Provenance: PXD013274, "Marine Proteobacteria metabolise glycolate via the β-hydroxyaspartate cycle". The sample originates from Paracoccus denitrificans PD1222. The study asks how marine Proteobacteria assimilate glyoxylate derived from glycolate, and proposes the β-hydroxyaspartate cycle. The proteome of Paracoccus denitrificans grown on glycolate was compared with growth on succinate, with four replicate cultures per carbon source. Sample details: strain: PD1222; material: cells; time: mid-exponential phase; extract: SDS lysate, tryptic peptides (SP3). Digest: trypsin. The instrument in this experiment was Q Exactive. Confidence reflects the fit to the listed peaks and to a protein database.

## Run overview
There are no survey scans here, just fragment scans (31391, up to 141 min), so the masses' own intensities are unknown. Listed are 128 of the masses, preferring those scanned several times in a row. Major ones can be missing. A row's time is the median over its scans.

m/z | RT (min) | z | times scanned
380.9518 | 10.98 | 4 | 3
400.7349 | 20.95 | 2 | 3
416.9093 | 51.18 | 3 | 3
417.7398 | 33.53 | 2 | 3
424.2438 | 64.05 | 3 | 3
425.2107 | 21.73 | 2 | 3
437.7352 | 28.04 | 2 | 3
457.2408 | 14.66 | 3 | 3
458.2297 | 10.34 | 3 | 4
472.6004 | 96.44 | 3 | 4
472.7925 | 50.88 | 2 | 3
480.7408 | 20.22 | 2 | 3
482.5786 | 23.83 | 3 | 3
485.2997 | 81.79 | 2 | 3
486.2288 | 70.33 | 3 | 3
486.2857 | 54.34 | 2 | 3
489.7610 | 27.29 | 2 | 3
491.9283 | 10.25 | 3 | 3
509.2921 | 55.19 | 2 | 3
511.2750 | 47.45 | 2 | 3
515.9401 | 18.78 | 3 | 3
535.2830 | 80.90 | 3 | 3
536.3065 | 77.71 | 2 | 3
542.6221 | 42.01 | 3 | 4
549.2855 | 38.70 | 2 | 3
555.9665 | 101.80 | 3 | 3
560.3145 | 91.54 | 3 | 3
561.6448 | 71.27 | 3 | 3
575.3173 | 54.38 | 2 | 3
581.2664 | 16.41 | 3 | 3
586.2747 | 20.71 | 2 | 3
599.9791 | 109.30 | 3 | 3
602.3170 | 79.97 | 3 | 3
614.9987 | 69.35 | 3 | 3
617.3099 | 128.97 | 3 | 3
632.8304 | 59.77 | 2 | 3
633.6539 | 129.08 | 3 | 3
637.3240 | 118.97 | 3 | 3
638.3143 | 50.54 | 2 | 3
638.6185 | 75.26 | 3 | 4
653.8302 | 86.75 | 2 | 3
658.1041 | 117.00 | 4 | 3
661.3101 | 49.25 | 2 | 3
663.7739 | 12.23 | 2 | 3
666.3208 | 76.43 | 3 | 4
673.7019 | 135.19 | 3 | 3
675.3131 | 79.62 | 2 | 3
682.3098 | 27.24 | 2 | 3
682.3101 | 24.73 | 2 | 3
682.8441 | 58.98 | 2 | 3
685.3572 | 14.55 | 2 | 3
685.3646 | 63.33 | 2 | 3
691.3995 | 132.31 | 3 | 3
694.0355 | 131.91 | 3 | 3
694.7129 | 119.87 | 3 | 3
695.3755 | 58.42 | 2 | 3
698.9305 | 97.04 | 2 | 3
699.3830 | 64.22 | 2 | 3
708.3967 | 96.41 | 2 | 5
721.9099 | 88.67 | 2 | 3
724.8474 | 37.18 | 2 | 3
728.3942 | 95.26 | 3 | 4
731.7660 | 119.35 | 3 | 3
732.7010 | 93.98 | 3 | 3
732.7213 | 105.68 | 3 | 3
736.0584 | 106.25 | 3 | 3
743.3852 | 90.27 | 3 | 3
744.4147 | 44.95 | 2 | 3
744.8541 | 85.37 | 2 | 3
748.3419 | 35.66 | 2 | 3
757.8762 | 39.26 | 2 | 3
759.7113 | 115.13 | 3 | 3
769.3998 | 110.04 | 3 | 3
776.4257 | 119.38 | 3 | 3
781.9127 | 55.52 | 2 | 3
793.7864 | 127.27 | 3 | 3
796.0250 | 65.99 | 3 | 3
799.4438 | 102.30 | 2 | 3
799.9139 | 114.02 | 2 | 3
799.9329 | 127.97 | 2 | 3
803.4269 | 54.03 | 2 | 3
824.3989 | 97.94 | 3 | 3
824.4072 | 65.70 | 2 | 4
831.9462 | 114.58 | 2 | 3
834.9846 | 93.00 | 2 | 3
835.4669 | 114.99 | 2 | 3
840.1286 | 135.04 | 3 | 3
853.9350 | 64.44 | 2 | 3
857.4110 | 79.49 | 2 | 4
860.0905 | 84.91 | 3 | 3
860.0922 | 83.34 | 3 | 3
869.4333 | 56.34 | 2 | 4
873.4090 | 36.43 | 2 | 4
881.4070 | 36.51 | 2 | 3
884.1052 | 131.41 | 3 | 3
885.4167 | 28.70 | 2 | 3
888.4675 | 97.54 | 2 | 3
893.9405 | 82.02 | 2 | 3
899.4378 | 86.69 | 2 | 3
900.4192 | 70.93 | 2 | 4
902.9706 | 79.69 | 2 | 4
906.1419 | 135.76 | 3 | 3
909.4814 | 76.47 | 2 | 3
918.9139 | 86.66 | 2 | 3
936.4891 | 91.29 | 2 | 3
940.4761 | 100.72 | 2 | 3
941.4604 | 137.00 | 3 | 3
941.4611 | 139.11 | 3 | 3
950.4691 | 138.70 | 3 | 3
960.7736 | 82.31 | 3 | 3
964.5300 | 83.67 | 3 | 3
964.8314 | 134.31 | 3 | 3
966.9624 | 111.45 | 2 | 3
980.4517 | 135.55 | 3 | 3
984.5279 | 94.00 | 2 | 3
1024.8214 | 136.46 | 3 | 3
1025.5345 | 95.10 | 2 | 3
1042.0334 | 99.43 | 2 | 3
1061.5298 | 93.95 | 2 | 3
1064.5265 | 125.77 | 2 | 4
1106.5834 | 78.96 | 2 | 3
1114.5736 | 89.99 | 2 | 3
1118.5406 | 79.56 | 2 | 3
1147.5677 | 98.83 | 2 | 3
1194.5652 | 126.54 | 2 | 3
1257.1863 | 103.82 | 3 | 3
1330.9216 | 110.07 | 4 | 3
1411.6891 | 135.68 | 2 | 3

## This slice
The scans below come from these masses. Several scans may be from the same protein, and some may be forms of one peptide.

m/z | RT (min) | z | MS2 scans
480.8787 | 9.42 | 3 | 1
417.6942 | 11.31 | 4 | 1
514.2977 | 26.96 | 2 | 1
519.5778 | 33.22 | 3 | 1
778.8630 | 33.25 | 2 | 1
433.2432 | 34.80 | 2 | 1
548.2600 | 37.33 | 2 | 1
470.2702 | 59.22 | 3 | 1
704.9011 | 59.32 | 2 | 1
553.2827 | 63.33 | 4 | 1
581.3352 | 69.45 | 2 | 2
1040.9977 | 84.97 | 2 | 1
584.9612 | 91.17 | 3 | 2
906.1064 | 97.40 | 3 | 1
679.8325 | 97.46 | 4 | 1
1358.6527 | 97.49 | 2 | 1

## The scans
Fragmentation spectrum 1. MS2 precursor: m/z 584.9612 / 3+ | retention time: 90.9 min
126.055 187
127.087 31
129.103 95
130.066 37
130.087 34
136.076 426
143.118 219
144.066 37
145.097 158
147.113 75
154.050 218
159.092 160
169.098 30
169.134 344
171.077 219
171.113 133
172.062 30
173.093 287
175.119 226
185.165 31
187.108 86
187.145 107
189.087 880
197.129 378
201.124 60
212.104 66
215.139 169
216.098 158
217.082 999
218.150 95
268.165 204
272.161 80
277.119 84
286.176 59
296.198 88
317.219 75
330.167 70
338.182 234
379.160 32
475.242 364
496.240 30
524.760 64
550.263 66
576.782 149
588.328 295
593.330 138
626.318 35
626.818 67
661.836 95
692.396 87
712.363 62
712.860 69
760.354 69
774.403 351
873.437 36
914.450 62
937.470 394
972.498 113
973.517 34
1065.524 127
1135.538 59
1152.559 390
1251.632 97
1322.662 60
ID: SELTAVSQYWLHYR
Assignment confidence: 99%
Annotated peaks: b2 217.082; a2 189.087; Y immonium 136.076; y6 937.470; y8 1152.559; int. LT-H2O 197.129; y3 475.242; y5 774.403; y4 588.328; int. TA 173.093; y2 338.182; y1 175.119; int. AV-CO 143.118; int. LTA-H2O 268.165; int. LT 215.139; W immonium 159.092; int. TA-CO 145.097; int. SQ 216.098; y8(2+) 576.782; int. AV 171.113; y7 1065.524; int. LT-CO 187.145; y9 1251.632; y10(2+) 661.836; int. VS 187.108; int. TAV 272.161; b3 330.167; y11(2+) M+1 712.860; y7-NH3(2+) 524.760; y11(2+) 712.363; y10 1322.662; y8-NH3 1135.538; int. LTA 286.176; y9(2+) 626.318; int. SQY 379.160; int. VS-H2O 169.098

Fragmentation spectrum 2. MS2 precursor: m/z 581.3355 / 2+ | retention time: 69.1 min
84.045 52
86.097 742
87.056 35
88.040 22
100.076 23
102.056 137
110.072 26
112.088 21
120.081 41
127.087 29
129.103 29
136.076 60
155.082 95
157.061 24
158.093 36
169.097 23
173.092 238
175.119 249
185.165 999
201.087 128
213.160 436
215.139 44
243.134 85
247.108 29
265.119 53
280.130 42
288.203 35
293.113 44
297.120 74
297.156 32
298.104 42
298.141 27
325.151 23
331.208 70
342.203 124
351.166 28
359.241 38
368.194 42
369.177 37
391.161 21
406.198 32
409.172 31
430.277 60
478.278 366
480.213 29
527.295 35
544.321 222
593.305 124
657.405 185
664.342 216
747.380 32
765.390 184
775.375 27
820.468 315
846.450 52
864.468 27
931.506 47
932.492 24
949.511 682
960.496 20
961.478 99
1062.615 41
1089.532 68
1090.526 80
ID: VIEYLNAALR
Assignment confidence: 99%
Annotated peaks: a2 185.165; L/I immonium 86.097; y8 949.511; b2 213.160; y7 820.468; y1 175.119; y5 544.321; y6 657.405; E immonium 102.056; b3 342.203; int. IE 243.134; y4 430.277; Y immonium 136.076; int. EY-CO 265.119; E-H2O immonium 84.045; y8-H2O 931.506; int. EY 293.113; int. IE-CO 215.139; y3 359.241; y1-NH3 158.093; N immonium 87.056; y2 288.203; y5-NH3 527.295; int. IEY 406.198; y8-NH3 932.492; R-NH3 immonium 112.088

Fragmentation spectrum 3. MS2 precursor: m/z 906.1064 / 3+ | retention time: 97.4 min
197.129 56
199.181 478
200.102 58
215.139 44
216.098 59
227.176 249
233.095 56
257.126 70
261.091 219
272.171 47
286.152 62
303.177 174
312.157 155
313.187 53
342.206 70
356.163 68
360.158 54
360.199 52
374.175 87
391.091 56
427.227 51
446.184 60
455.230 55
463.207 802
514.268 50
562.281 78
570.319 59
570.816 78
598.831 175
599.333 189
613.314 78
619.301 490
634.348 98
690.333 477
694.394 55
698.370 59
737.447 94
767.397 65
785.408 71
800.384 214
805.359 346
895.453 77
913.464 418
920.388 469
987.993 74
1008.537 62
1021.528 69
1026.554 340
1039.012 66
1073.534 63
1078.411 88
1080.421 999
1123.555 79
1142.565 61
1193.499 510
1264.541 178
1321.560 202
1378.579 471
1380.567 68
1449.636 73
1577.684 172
ID: IIDGDVATGALIGAAGGALC(+57.02)DDAGVC(+57.02)QR
Assignment confidence: 99%
Annotated peaks: y9 1080.421; y3 463.207; y10 1193.499; y5 619.301; a2 199.181; y6 690.333; y13 1378.579; y8 920.388; b10 913.464; y7 805.359; b11 1026.554; b2 227.176; y12 1321.560; y11 1264.541; y2 303.177; y16 1577.684; b6 613.314; y4 562.281; b10-H2O 895.453; y14 1449.636; b8 785.408; int. GAAG 257.126; b3 342.206; b8-H2O 767.397; b11-H2O 1008.537; y2-NH3 286.152; y3-NH3 446.184; int. GAA 200.102; int. C(+57.02)DD 391.091; int. IGAA 313.187

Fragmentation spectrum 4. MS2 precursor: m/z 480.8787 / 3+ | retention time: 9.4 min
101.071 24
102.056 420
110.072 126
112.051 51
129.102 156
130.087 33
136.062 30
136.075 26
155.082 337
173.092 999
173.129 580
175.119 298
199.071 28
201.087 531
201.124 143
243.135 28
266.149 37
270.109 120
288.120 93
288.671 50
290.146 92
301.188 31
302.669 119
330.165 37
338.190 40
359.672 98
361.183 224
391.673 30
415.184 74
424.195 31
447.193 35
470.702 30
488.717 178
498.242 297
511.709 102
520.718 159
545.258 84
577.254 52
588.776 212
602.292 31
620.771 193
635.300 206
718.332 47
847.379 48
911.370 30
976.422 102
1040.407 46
ID: AESIEEM(+15.99)HHADR
Assignment confidence: 99%
Annotated peaks: a2 173.092; int. SI-CO 173.129; b2 201.087; E immonium 102.056; y1 175.119; y4 498.242; y3 361.183; y10-CH4SO(2+) 588.776; y5 635.300; y10(2+) 620.771; y8-CH4SO(2+) 488.717; y8(2+) 520.718; int. SI 201.124; H immonium 110.072; b3-H2O 270.109; y8-H2O(2+) 511.709; y8-CH4SO 976.422; y6-CH4SO(2+) 359.672; b3 288.120; y2 290.146; y9-CH4SO(2+) 545.258; y9(2+) 577.254; y7-CH4SO 847.379; int. ESI 330.165; y7-H2O(2+) 447.193; y7 911.370; y6(2+) 391.673; int. IE 243.135

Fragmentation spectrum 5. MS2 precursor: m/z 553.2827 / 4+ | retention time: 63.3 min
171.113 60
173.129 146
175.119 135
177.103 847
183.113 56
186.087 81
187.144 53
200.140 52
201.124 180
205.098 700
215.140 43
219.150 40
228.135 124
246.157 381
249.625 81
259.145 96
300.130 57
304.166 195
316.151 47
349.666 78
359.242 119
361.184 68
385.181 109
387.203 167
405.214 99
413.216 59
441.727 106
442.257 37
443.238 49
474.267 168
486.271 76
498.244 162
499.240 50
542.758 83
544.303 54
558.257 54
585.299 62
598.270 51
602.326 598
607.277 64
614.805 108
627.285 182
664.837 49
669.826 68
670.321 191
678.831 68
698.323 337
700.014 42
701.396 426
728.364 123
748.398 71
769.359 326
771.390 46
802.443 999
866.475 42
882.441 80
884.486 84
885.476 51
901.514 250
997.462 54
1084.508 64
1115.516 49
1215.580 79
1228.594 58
ID: IGQNLKETLESDLAAEHDAR
Assignment confidence: 99%
Annotated peaks: y2 246.157; y6 698.323; y7 769.359; y5 627.285; y4 498.244; y1 175.119; y7(2+) 385.181; y8(2+) 441.727; b8 884.486; y10(2+) 542.758; y4(2+) 249.625; y8 882.441; y6(2+) 349.666; y3 361.184; y10 1084.508; y11(2+) 607.277; b2 171.113; b4 413.216; int. GQN 300.130; y11-H2O(2+) 598.270; y9(2+) 499.240; b12(2+) 664.837; int. SDL 316.151; b8-H2O 866.475
Likely co-fragmented peptide: GFVTVQDALR, charge 2, m/z 553.30; its peaks: b2 205.098; b3 304.166; y3 359.242; b4 405.214; y4 474.267; y5 602.326; y6 701.396; y7 802.443; y8 901.514

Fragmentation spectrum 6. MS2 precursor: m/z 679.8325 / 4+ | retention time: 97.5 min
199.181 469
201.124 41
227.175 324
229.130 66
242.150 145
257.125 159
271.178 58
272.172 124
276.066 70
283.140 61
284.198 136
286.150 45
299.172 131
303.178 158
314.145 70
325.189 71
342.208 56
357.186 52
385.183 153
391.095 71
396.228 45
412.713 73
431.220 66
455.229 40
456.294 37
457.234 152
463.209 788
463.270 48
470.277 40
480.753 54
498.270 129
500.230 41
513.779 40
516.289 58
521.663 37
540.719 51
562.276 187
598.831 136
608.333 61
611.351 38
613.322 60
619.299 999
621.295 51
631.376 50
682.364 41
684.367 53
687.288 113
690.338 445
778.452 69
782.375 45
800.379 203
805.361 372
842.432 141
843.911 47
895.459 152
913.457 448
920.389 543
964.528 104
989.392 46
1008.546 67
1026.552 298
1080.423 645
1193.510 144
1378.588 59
Same neutral mass as scan 3, in a different charge state and at about the same time. Shared peaks include scan 3's y4, y5, y6, y7, y8, y9, y10 and y13.
ID: IIDGDVATGALIGAAGGALC(+57.02)DDAGVC(+57.02)QR
Assignment confidence: 99%
Annotated peaks: y5 619.299; y3 463.209; y9 1080.423; y8 920.389; a2 199.181; b10 913.457; y6 690.338; y7 805.361; b2 227.175; b11 1026.552; y4 562.276; int. GAAG 257.125; y2 303.178; b10-H2O 895.459; int. GAL 242.150; y10 1193.510; b9 842.432; int. LIG 284.198; int. GGAL 299.172; int. C(+57.02)DD 391.095; int. C(+57.02)D 276.066; b11-H2O 1008.546; b6 613.322; y13 1378.588; b3 342.208; b7 684.367; y9(2+) 540.719; y2-NH3 286.150

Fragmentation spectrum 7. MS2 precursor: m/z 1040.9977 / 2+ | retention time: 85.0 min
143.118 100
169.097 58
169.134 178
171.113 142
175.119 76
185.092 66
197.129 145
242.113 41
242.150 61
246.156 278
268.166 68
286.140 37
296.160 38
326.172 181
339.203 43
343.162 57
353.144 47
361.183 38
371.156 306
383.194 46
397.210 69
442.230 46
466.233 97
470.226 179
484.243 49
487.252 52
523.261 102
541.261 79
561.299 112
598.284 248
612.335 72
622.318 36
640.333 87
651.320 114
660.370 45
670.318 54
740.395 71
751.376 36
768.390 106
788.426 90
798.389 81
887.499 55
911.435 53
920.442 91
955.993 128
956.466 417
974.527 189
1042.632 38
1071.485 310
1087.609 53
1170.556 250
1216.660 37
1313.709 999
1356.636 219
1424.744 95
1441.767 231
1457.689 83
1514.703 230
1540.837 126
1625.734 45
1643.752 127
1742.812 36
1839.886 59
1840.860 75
ID: none found
Several fragments fit a peptide of similar m/z: GLPSGEVQPEISVQVSLDAR, charge 2, m/z 1041.05; its peaks: b2 171.113; y1 175.119; y2 246.156; b3 268.166; y3 361.183; b6 541.261; y5 561.299; b7 640.333; y6 660.370; b8 768.390; y7 788.426; y8 887.499; y9 974.527; y10 1087.609; y11 1216.660; y12 1313.709; y13 1441.767; y14 1540.837

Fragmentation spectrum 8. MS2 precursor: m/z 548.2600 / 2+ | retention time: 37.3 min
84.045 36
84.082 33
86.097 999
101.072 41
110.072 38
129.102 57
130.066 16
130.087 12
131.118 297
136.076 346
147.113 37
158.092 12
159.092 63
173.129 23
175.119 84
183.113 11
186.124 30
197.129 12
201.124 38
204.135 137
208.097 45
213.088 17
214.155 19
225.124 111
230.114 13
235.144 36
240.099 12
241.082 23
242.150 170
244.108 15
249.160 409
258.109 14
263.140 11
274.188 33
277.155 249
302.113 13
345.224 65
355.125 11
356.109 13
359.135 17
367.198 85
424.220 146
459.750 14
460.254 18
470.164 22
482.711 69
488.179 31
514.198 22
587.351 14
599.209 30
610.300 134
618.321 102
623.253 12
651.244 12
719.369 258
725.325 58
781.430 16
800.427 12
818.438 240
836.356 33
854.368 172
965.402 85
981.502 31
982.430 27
ID: LQEDWGYGK
Assignment confidence: 99%
Annotated peaks: L/I immonium 86.097; Y immonium 136.076; y7 854.368; b2 242.150; y4 424.220; y2 204.135; y5 610.300; b2-NH3 225.124; y8-NH3 965.402; y3 367.198; y8-H2O(2+) 482.711; W immonium 159.092; y6 725.325; y1-H2O 129.102; Q immonium 101.072; y1 147.113; E-H2O immonium 84.045; K-NH3 immonium 84.082; y7-H2O 836.356; int. EDWG 488.179; y2-H2O 186.124; y8 982.430; a2 214.155; int. DWG 359.135; int. WG 244.108; int. QE 258.109; int. QE-CO 230.114; int. DW 302.113; y1-NH3 130.087; int. QE-H2O 240.099
Likely co-fragmented peptide: LYVTASDAVR, charge 2, m/z 547.80; its peaks: y1 175.119; y2 274.188; b2 277.155; y3 345.224; y4 460.254; y6 618.321; y7 719.369; y8 818.438; y9 981.502

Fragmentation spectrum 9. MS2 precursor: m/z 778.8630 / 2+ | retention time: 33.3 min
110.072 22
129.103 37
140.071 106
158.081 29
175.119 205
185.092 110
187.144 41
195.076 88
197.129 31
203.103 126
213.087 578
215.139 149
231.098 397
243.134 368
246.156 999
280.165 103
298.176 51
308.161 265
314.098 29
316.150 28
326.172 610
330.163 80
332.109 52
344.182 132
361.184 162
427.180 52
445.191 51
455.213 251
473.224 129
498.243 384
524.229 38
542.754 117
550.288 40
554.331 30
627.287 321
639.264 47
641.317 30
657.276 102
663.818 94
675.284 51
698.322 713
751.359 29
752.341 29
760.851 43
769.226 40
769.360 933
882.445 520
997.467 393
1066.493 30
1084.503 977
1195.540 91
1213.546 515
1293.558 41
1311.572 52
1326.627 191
Against scan 5, the neutral mass is about 653.39 Da lighter. Shared peaks include that scan's y3, y4, y5, y6, y7, y8, y10 and y10(2+). Shifted by that mass: scan 5's b8 to 231.098 (b2 here).
ID: ETLESDLAAEHDAR
Assignment confidence: 99%
Annotated peaks: y2 246.156; y10 1084.503; y7 769.360; y6 698.322; b3-H2O 326.172; b2-H2O 213.087; y8 882.445; y11 1213.546; b2 231.098; y9 997.467; y4 498.243; int. LE 243.134; y5 627.287; b4-H2O 455.213; y1 175.119; y12 1326.627; y3 361.184; int. TL 215.139; b3 344.182; b4 473.224; a2 203.103; y10(2+) 542.754; b6-H2O 657.276; y12(2+) 663.818; y11-H2O 1195.540; int. ESD 332.109; b12 1311.572; b6 675.284; int. LESD 445.191; int. TL-CO 187.144; b12-H2O 1293.558; int. TL-H2O 197.129; y10-H2O 1066.493; int. ESD-H2O 314.098; int. SDL 316.150; H immonium 110.072

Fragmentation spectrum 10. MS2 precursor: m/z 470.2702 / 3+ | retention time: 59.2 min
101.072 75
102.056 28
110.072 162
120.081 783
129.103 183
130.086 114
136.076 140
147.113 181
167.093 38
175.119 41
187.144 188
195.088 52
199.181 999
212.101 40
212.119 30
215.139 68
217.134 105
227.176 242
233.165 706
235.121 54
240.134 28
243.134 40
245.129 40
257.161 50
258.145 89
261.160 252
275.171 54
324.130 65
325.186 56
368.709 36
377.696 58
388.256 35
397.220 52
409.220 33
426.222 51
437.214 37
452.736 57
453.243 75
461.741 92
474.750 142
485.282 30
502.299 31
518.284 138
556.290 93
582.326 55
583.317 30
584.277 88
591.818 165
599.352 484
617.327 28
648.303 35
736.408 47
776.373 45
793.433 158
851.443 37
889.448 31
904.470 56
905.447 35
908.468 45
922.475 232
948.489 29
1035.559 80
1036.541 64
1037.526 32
ID: IIFLEGHPNLQK
Assignment confidence: 99%
Annotated peaks: a2 199.181; F immonium 120.081; int. IF-CO 233.165; y5 599.352; int. IF 261.160; b2 227.176; y8 922.475; y1-H2O 129.103; y1 147.113; y10(2+) 591.818; H immonium 110.072; y7 793.433; y9(2+) 518.284; y1-NH3 130.086; y8(2+) 461.741; y2-NH3 258.145; y9 1035.559; Q immonium 101.072; int. PNLQ 453.243; int. LE-CO 215.139; int. EGH 324.130; y8-H2O(2+) 452.736; y8-H2O 904.470; int. PNL 325.186; y5-NH3 582.326; y2 275.171; int. HP 235.121; y7(2+) 397.220; int. GH 195.088; y2-H2O 257.161; y6 736.408; int. LE 243.134; int. GH-CO 167.093; int. LEGH 437.214; y6(2+) 368.709; y3 388.256; y8-NH3 905.447; y4 502.299; E immonium 102.056

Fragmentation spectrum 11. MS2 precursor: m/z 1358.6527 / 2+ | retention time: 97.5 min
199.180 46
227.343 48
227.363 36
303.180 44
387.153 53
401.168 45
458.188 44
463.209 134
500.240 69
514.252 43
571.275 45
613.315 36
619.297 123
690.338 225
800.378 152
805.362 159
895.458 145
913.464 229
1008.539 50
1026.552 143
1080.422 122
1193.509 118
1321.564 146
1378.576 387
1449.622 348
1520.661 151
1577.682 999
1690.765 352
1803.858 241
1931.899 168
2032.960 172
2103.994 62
The same neutral mass as scan 3, in a different charge state and at about the same time. Shared peaks include scan 3's y6, y7, y9, y10, y12, y13, y14 and y16.
ID: IIDGDVATGALIGAAGGALC(+57.02)DDAGVC(+57.02)QR
Assignment confidence: 99%
Annotated peaks: y16 1577.682; y13 1378.576; y17 1690.765; y14 1449.622; y18 1803.858; b10 913.464; y6 690.338; y21 2032.960; y20 1931.899; y7 805.362; y15 1520.661; y12 1321.564; b10-H2O 895.458; b11 1026.552; y3 463.209; y5 619.297; y9 1080.422; y10 1193.509; y22 2103.994; int. DGDV 387.153; b11-H2O 1008.539; a2 199.180; int. IDGD 401.168; y2 303.180; b5 514.252; b6 613.315

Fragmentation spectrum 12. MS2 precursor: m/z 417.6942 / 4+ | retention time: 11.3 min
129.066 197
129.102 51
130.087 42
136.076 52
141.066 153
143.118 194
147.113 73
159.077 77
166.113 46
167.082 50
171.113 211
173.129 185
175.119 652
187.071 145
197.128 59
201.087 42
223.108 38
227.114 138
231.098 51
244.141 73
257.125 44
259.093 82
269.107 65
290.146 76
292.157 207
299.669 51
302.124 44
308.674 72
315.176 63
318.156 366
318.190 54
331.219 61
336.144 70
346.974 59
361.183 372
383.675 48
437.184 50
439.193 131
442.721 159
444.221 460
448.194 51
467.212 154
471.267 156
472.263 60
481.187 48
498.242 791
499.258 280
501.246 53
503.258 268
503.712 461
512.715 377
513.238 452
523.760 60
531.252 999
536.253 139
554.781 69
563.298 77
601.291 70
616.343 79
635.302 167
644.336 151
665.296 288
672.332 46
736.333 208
Relative to scan 4, the neutral mass is about 227.13 Da heavier. Shared peaks include that scan's y1, y2, y3, y4 and y5.
ID: SRAESIEEMHHADR
Assignment confidence: 99%
Annotated peaks: b5 531.252; y4 498.242; y1 175.119; y8-H2O(2+) 503.712; b4 444.221; b5-H2O 513.238; y8(2+) 512.715; y3 361.183; y5(2+) 318.156; a5 503.258; y5 635.302; b6 644.336; int. AD 187.071; b2-NH3 227.114; y7-H2O(2+) 439.193; int. EE 259.093; a6 616.343; int. AD-CO 159.077; y2 290.146; b2 244.141; int. MH 269.107; b3 315.176; y7(2+) 448.194; int. EE-CO 231.098; y6(2+) 383.675; b5-H2O(2+) 257.125; int. AE 201.087

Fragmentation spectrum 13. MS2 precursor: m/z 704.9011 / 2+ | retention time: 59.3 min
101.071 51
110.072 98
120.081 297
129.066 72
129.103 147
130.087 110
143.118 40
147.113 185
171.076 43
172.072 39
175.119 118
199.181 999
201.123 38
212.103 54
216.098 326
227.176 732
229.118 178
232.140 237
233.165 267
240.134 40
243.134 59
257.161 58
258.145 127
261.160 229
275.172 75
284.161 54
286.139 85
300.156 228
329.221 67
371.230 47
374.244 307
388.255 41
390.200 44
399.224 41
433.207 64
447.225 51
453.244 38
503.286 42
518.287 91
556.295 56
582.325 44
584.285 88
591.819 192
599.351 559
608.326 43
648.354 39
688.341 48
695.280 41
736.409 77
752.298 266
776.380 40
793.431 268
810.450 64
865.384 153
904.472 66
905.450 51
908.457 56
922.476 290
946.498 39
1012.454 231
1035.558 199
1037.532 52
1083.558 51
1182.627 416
Same neutral mass as scan 10, in a different charge state and at about the same time. Recurring here: that scan's y3, y5, y6, y7, y8, y9, y9(2+) and y10(2+).
ID: IIFLEGHPNLQK
Assignment confidence: 99%
Annotated peaks: a2 199.181; b2 227.176; y5 599.351; y10 1182.627; b3 374.244; F immonium 120.081; y8 922.476; y7 793.431; int. IF-CO 233.165; int. IF 261.160; int. LEG 300.156; y9 1035.558; y10(2+) 591.819; y1 147.113; y1-H2O 129.103; y2-NH3 258.145; y1-NH3 130.087; H immonium 110.072; y9(2+) 518.287; y6 736.409; y2 275.172; y8-H2O 904.472; b7 810.450; int. LE 243.134; y2-H2O 257.161; int. PN 212.103; y8-NH3 905.450; Q immonium 101.071; int. FLEG 447.225; y3-NH3 371.230; int. FLE 390.200; y5-NH3 582.325; int. IFLE 503.286; y3 388.255; y11(2+) 648.354; int. PNLQ 453.244

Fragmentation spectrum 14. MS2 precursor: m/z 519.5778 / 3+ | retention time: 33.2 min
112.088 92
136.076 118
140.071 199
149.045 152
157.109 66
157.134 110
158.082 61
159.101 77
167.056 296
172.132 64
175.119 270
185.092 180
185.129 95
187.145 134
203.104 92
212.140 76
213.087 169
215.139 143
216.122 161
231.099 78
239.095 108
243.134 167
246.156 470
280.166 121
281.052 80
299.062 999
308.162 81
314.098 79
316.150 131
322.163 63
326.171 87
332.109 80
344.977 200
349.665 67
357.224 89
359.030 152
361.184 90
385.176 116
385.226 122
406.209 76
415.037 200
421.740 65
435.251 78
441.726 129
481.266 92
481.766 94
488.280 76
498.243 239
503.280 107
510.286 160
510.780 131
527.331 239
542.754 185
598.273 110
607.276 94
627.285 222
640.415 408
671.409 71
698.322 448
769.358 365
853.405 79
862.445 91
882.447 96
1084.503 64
The same neutral mass as scan 9, in a different charge state and at about the same time. The peaks in common include scan 9's y3, y4, y5, y6, y7, y8, y10 and y10(2+).
ID: ETLESDLAAEHDAR
Assignment confidence: 99%
Annotated peaks: y2 246.156; y6 698.322; y7 769.358; y1 175.119; y4 498.243; y5 627.285; y10(2+) 542.754; b2-H2O 213.087; int. SDL 316.150; y8(2+) 441.726; y11-H2O(2+) 598.273; y8 882.447; y11(2+) 607.276; R-NH3 immonium 112.088; a2 203.104; y3 361.184; b3-H2O 326.171; int. ESD 332.109; int. ESD-H2O 314.098; b2 231.099; y6(2+) 349.665; y1-H2O 157.109; y10 1084.503

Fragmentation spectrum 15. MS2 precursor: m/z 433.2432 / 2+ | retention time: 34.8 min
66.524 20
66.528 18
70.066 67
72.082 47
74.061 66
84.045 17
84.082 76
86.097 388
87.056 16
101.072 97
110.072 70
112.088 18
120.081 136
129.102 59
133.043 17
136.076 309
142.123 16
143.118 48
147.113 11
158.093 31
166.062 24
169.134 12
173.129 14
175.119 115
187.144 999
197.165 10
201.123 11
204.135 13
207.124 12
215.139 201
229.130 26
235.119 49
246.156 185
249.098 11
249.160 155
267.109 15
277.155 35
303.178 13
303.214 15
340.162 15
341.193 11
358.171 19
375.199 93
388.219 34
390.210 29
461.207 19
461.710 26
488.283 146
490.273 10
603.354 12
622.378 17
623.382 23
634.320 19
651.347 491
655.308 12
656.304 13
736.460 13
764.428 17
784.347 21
ID: TLYIEAR
Assignment confidence: 99%
Annotated peaks: a2 187.144; y5 651.347; L/I immonium 86.097; Y immonium 136.076; b2 215.139; y2 246.156; int. LY-CO 249.160; y4 488.283; y1 175.119; y3 375.199; a1 74.061; int. LY 277.155; y1-NH3 158.093; y2-NH3 229.130; y5-NH3 634.320; y3-NH3 358.171; R-NH3 immonium 112.088; E-H2O immonium 84.045; y6 764.428

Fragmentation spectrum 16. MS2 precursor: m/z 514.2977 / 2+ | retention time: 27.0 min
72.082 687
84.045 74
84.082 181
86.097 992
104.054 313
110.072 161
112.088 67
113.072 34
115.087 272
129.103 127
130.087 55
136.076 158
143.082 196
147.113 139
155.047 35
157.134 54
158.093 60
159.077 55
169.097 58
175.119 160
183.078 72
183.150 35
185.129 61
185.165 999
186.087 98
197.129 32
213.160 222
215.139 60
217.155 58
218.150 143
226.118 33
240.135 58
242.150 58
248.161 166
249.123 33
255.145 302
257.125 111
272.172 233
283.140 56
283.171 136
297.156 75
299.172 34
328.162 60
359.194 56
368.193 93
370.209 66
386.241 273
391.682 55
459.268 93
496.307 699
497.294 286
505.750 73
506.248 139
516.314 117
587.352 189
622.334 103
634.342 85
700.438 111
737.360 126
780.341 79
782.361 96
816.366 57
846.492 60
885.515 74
ID: AAGGALAGAAVAK
Assignment confidence: 99%
Annotated peaks: L/I immonium 86.097; V immonium 72.082; y9(2+) 386.241; a2 115.087; b2 143.082; y7 587.352; K-NH3 immonium 84.082; y2 218.150; y1 147.113; y1-H2O 129.103; y6 516.314; b4 257.125; y8 700.438; b9-H2O 622.334; int. AGG 186.087; y11 885.515; b5 328.162; int. GAL 242.150; y1-NH3 130.087; int. GGAL 299.172

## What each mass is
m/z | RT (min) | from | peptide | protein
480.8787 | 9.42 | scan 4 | AESIEEM(+15.99)HHADR | Bacterioferritin (A1AZN4)
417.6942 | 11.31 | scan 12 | SRAESIEEMHHADR | Bacterioferritin (A1AZN4)
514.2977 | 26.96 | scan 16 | AAGGALAGAAVAK | Uncharacterized protein (A1B8A8)
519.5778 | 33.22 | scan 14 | ETLESDLAAEHDAR | Bacterioferritin (A1AZN4)
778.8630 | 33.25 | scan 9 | ETLESDLAAEHDAR | Bacterioferritin (A1AZN4)
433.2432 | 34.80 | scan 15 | TLYIEAR | Bacterioferritin (A1AZN4)
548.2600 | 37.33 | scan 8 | LQEDWGYGK | Bacterioferritin (A1AZN4)
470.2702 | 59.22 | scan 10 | IIFLEGHPNLQK | Bacterioferritin (A1AZN4)
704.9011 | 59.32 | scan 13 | IIFLEGHPNLQK | Bacterioferritin (A1AZN4)
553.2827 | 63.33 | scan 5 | IGQNLKETLESDLAAEHDAR | Bacterioferritin (A1AZN4)
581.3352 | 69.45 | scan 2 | VIEYLNAALR | Bacterioferritin (A1AZN4)
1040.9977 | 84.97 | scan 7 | unknown | -
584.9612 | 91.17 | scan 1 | SELTAVSQYWLHYR | Bacterioferritin (A1AZN4)
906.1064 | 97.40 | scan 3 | IIDGDVATGALIGAAGGALC(+57.02)DDAGVC(+57.02)QR | Uncharacterized protein (A1B8A8)
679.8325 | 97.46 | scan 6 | IIDGDVATGALIGAAGGALC(+57.02)DDAGVC(+57.02)QR | Uncharacterized protein (A1B8A8)
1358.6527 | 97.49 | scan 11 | IIDGDVATGALIGAAGGALC(+57.02)DDAGVC(+57.02)QR | Uncharacterized protein (A1B8A8)

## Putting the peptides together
- Scans 1, 2, 4, 5, 8, 9, 10, 12, 13, 14 and 15: 9 peptides of Bacterioferritin (Pden_0616, A1AZN4). These scans cover residues 7-39, 44-57, 62-73 and 79-105 of its 161 residues.
- Scans 3, 6, 11 and 16: 2 peptides of Uncharacterized protein (Pden_3685, A1B8A8). These scans cover residues 39-79 of its 81 residues.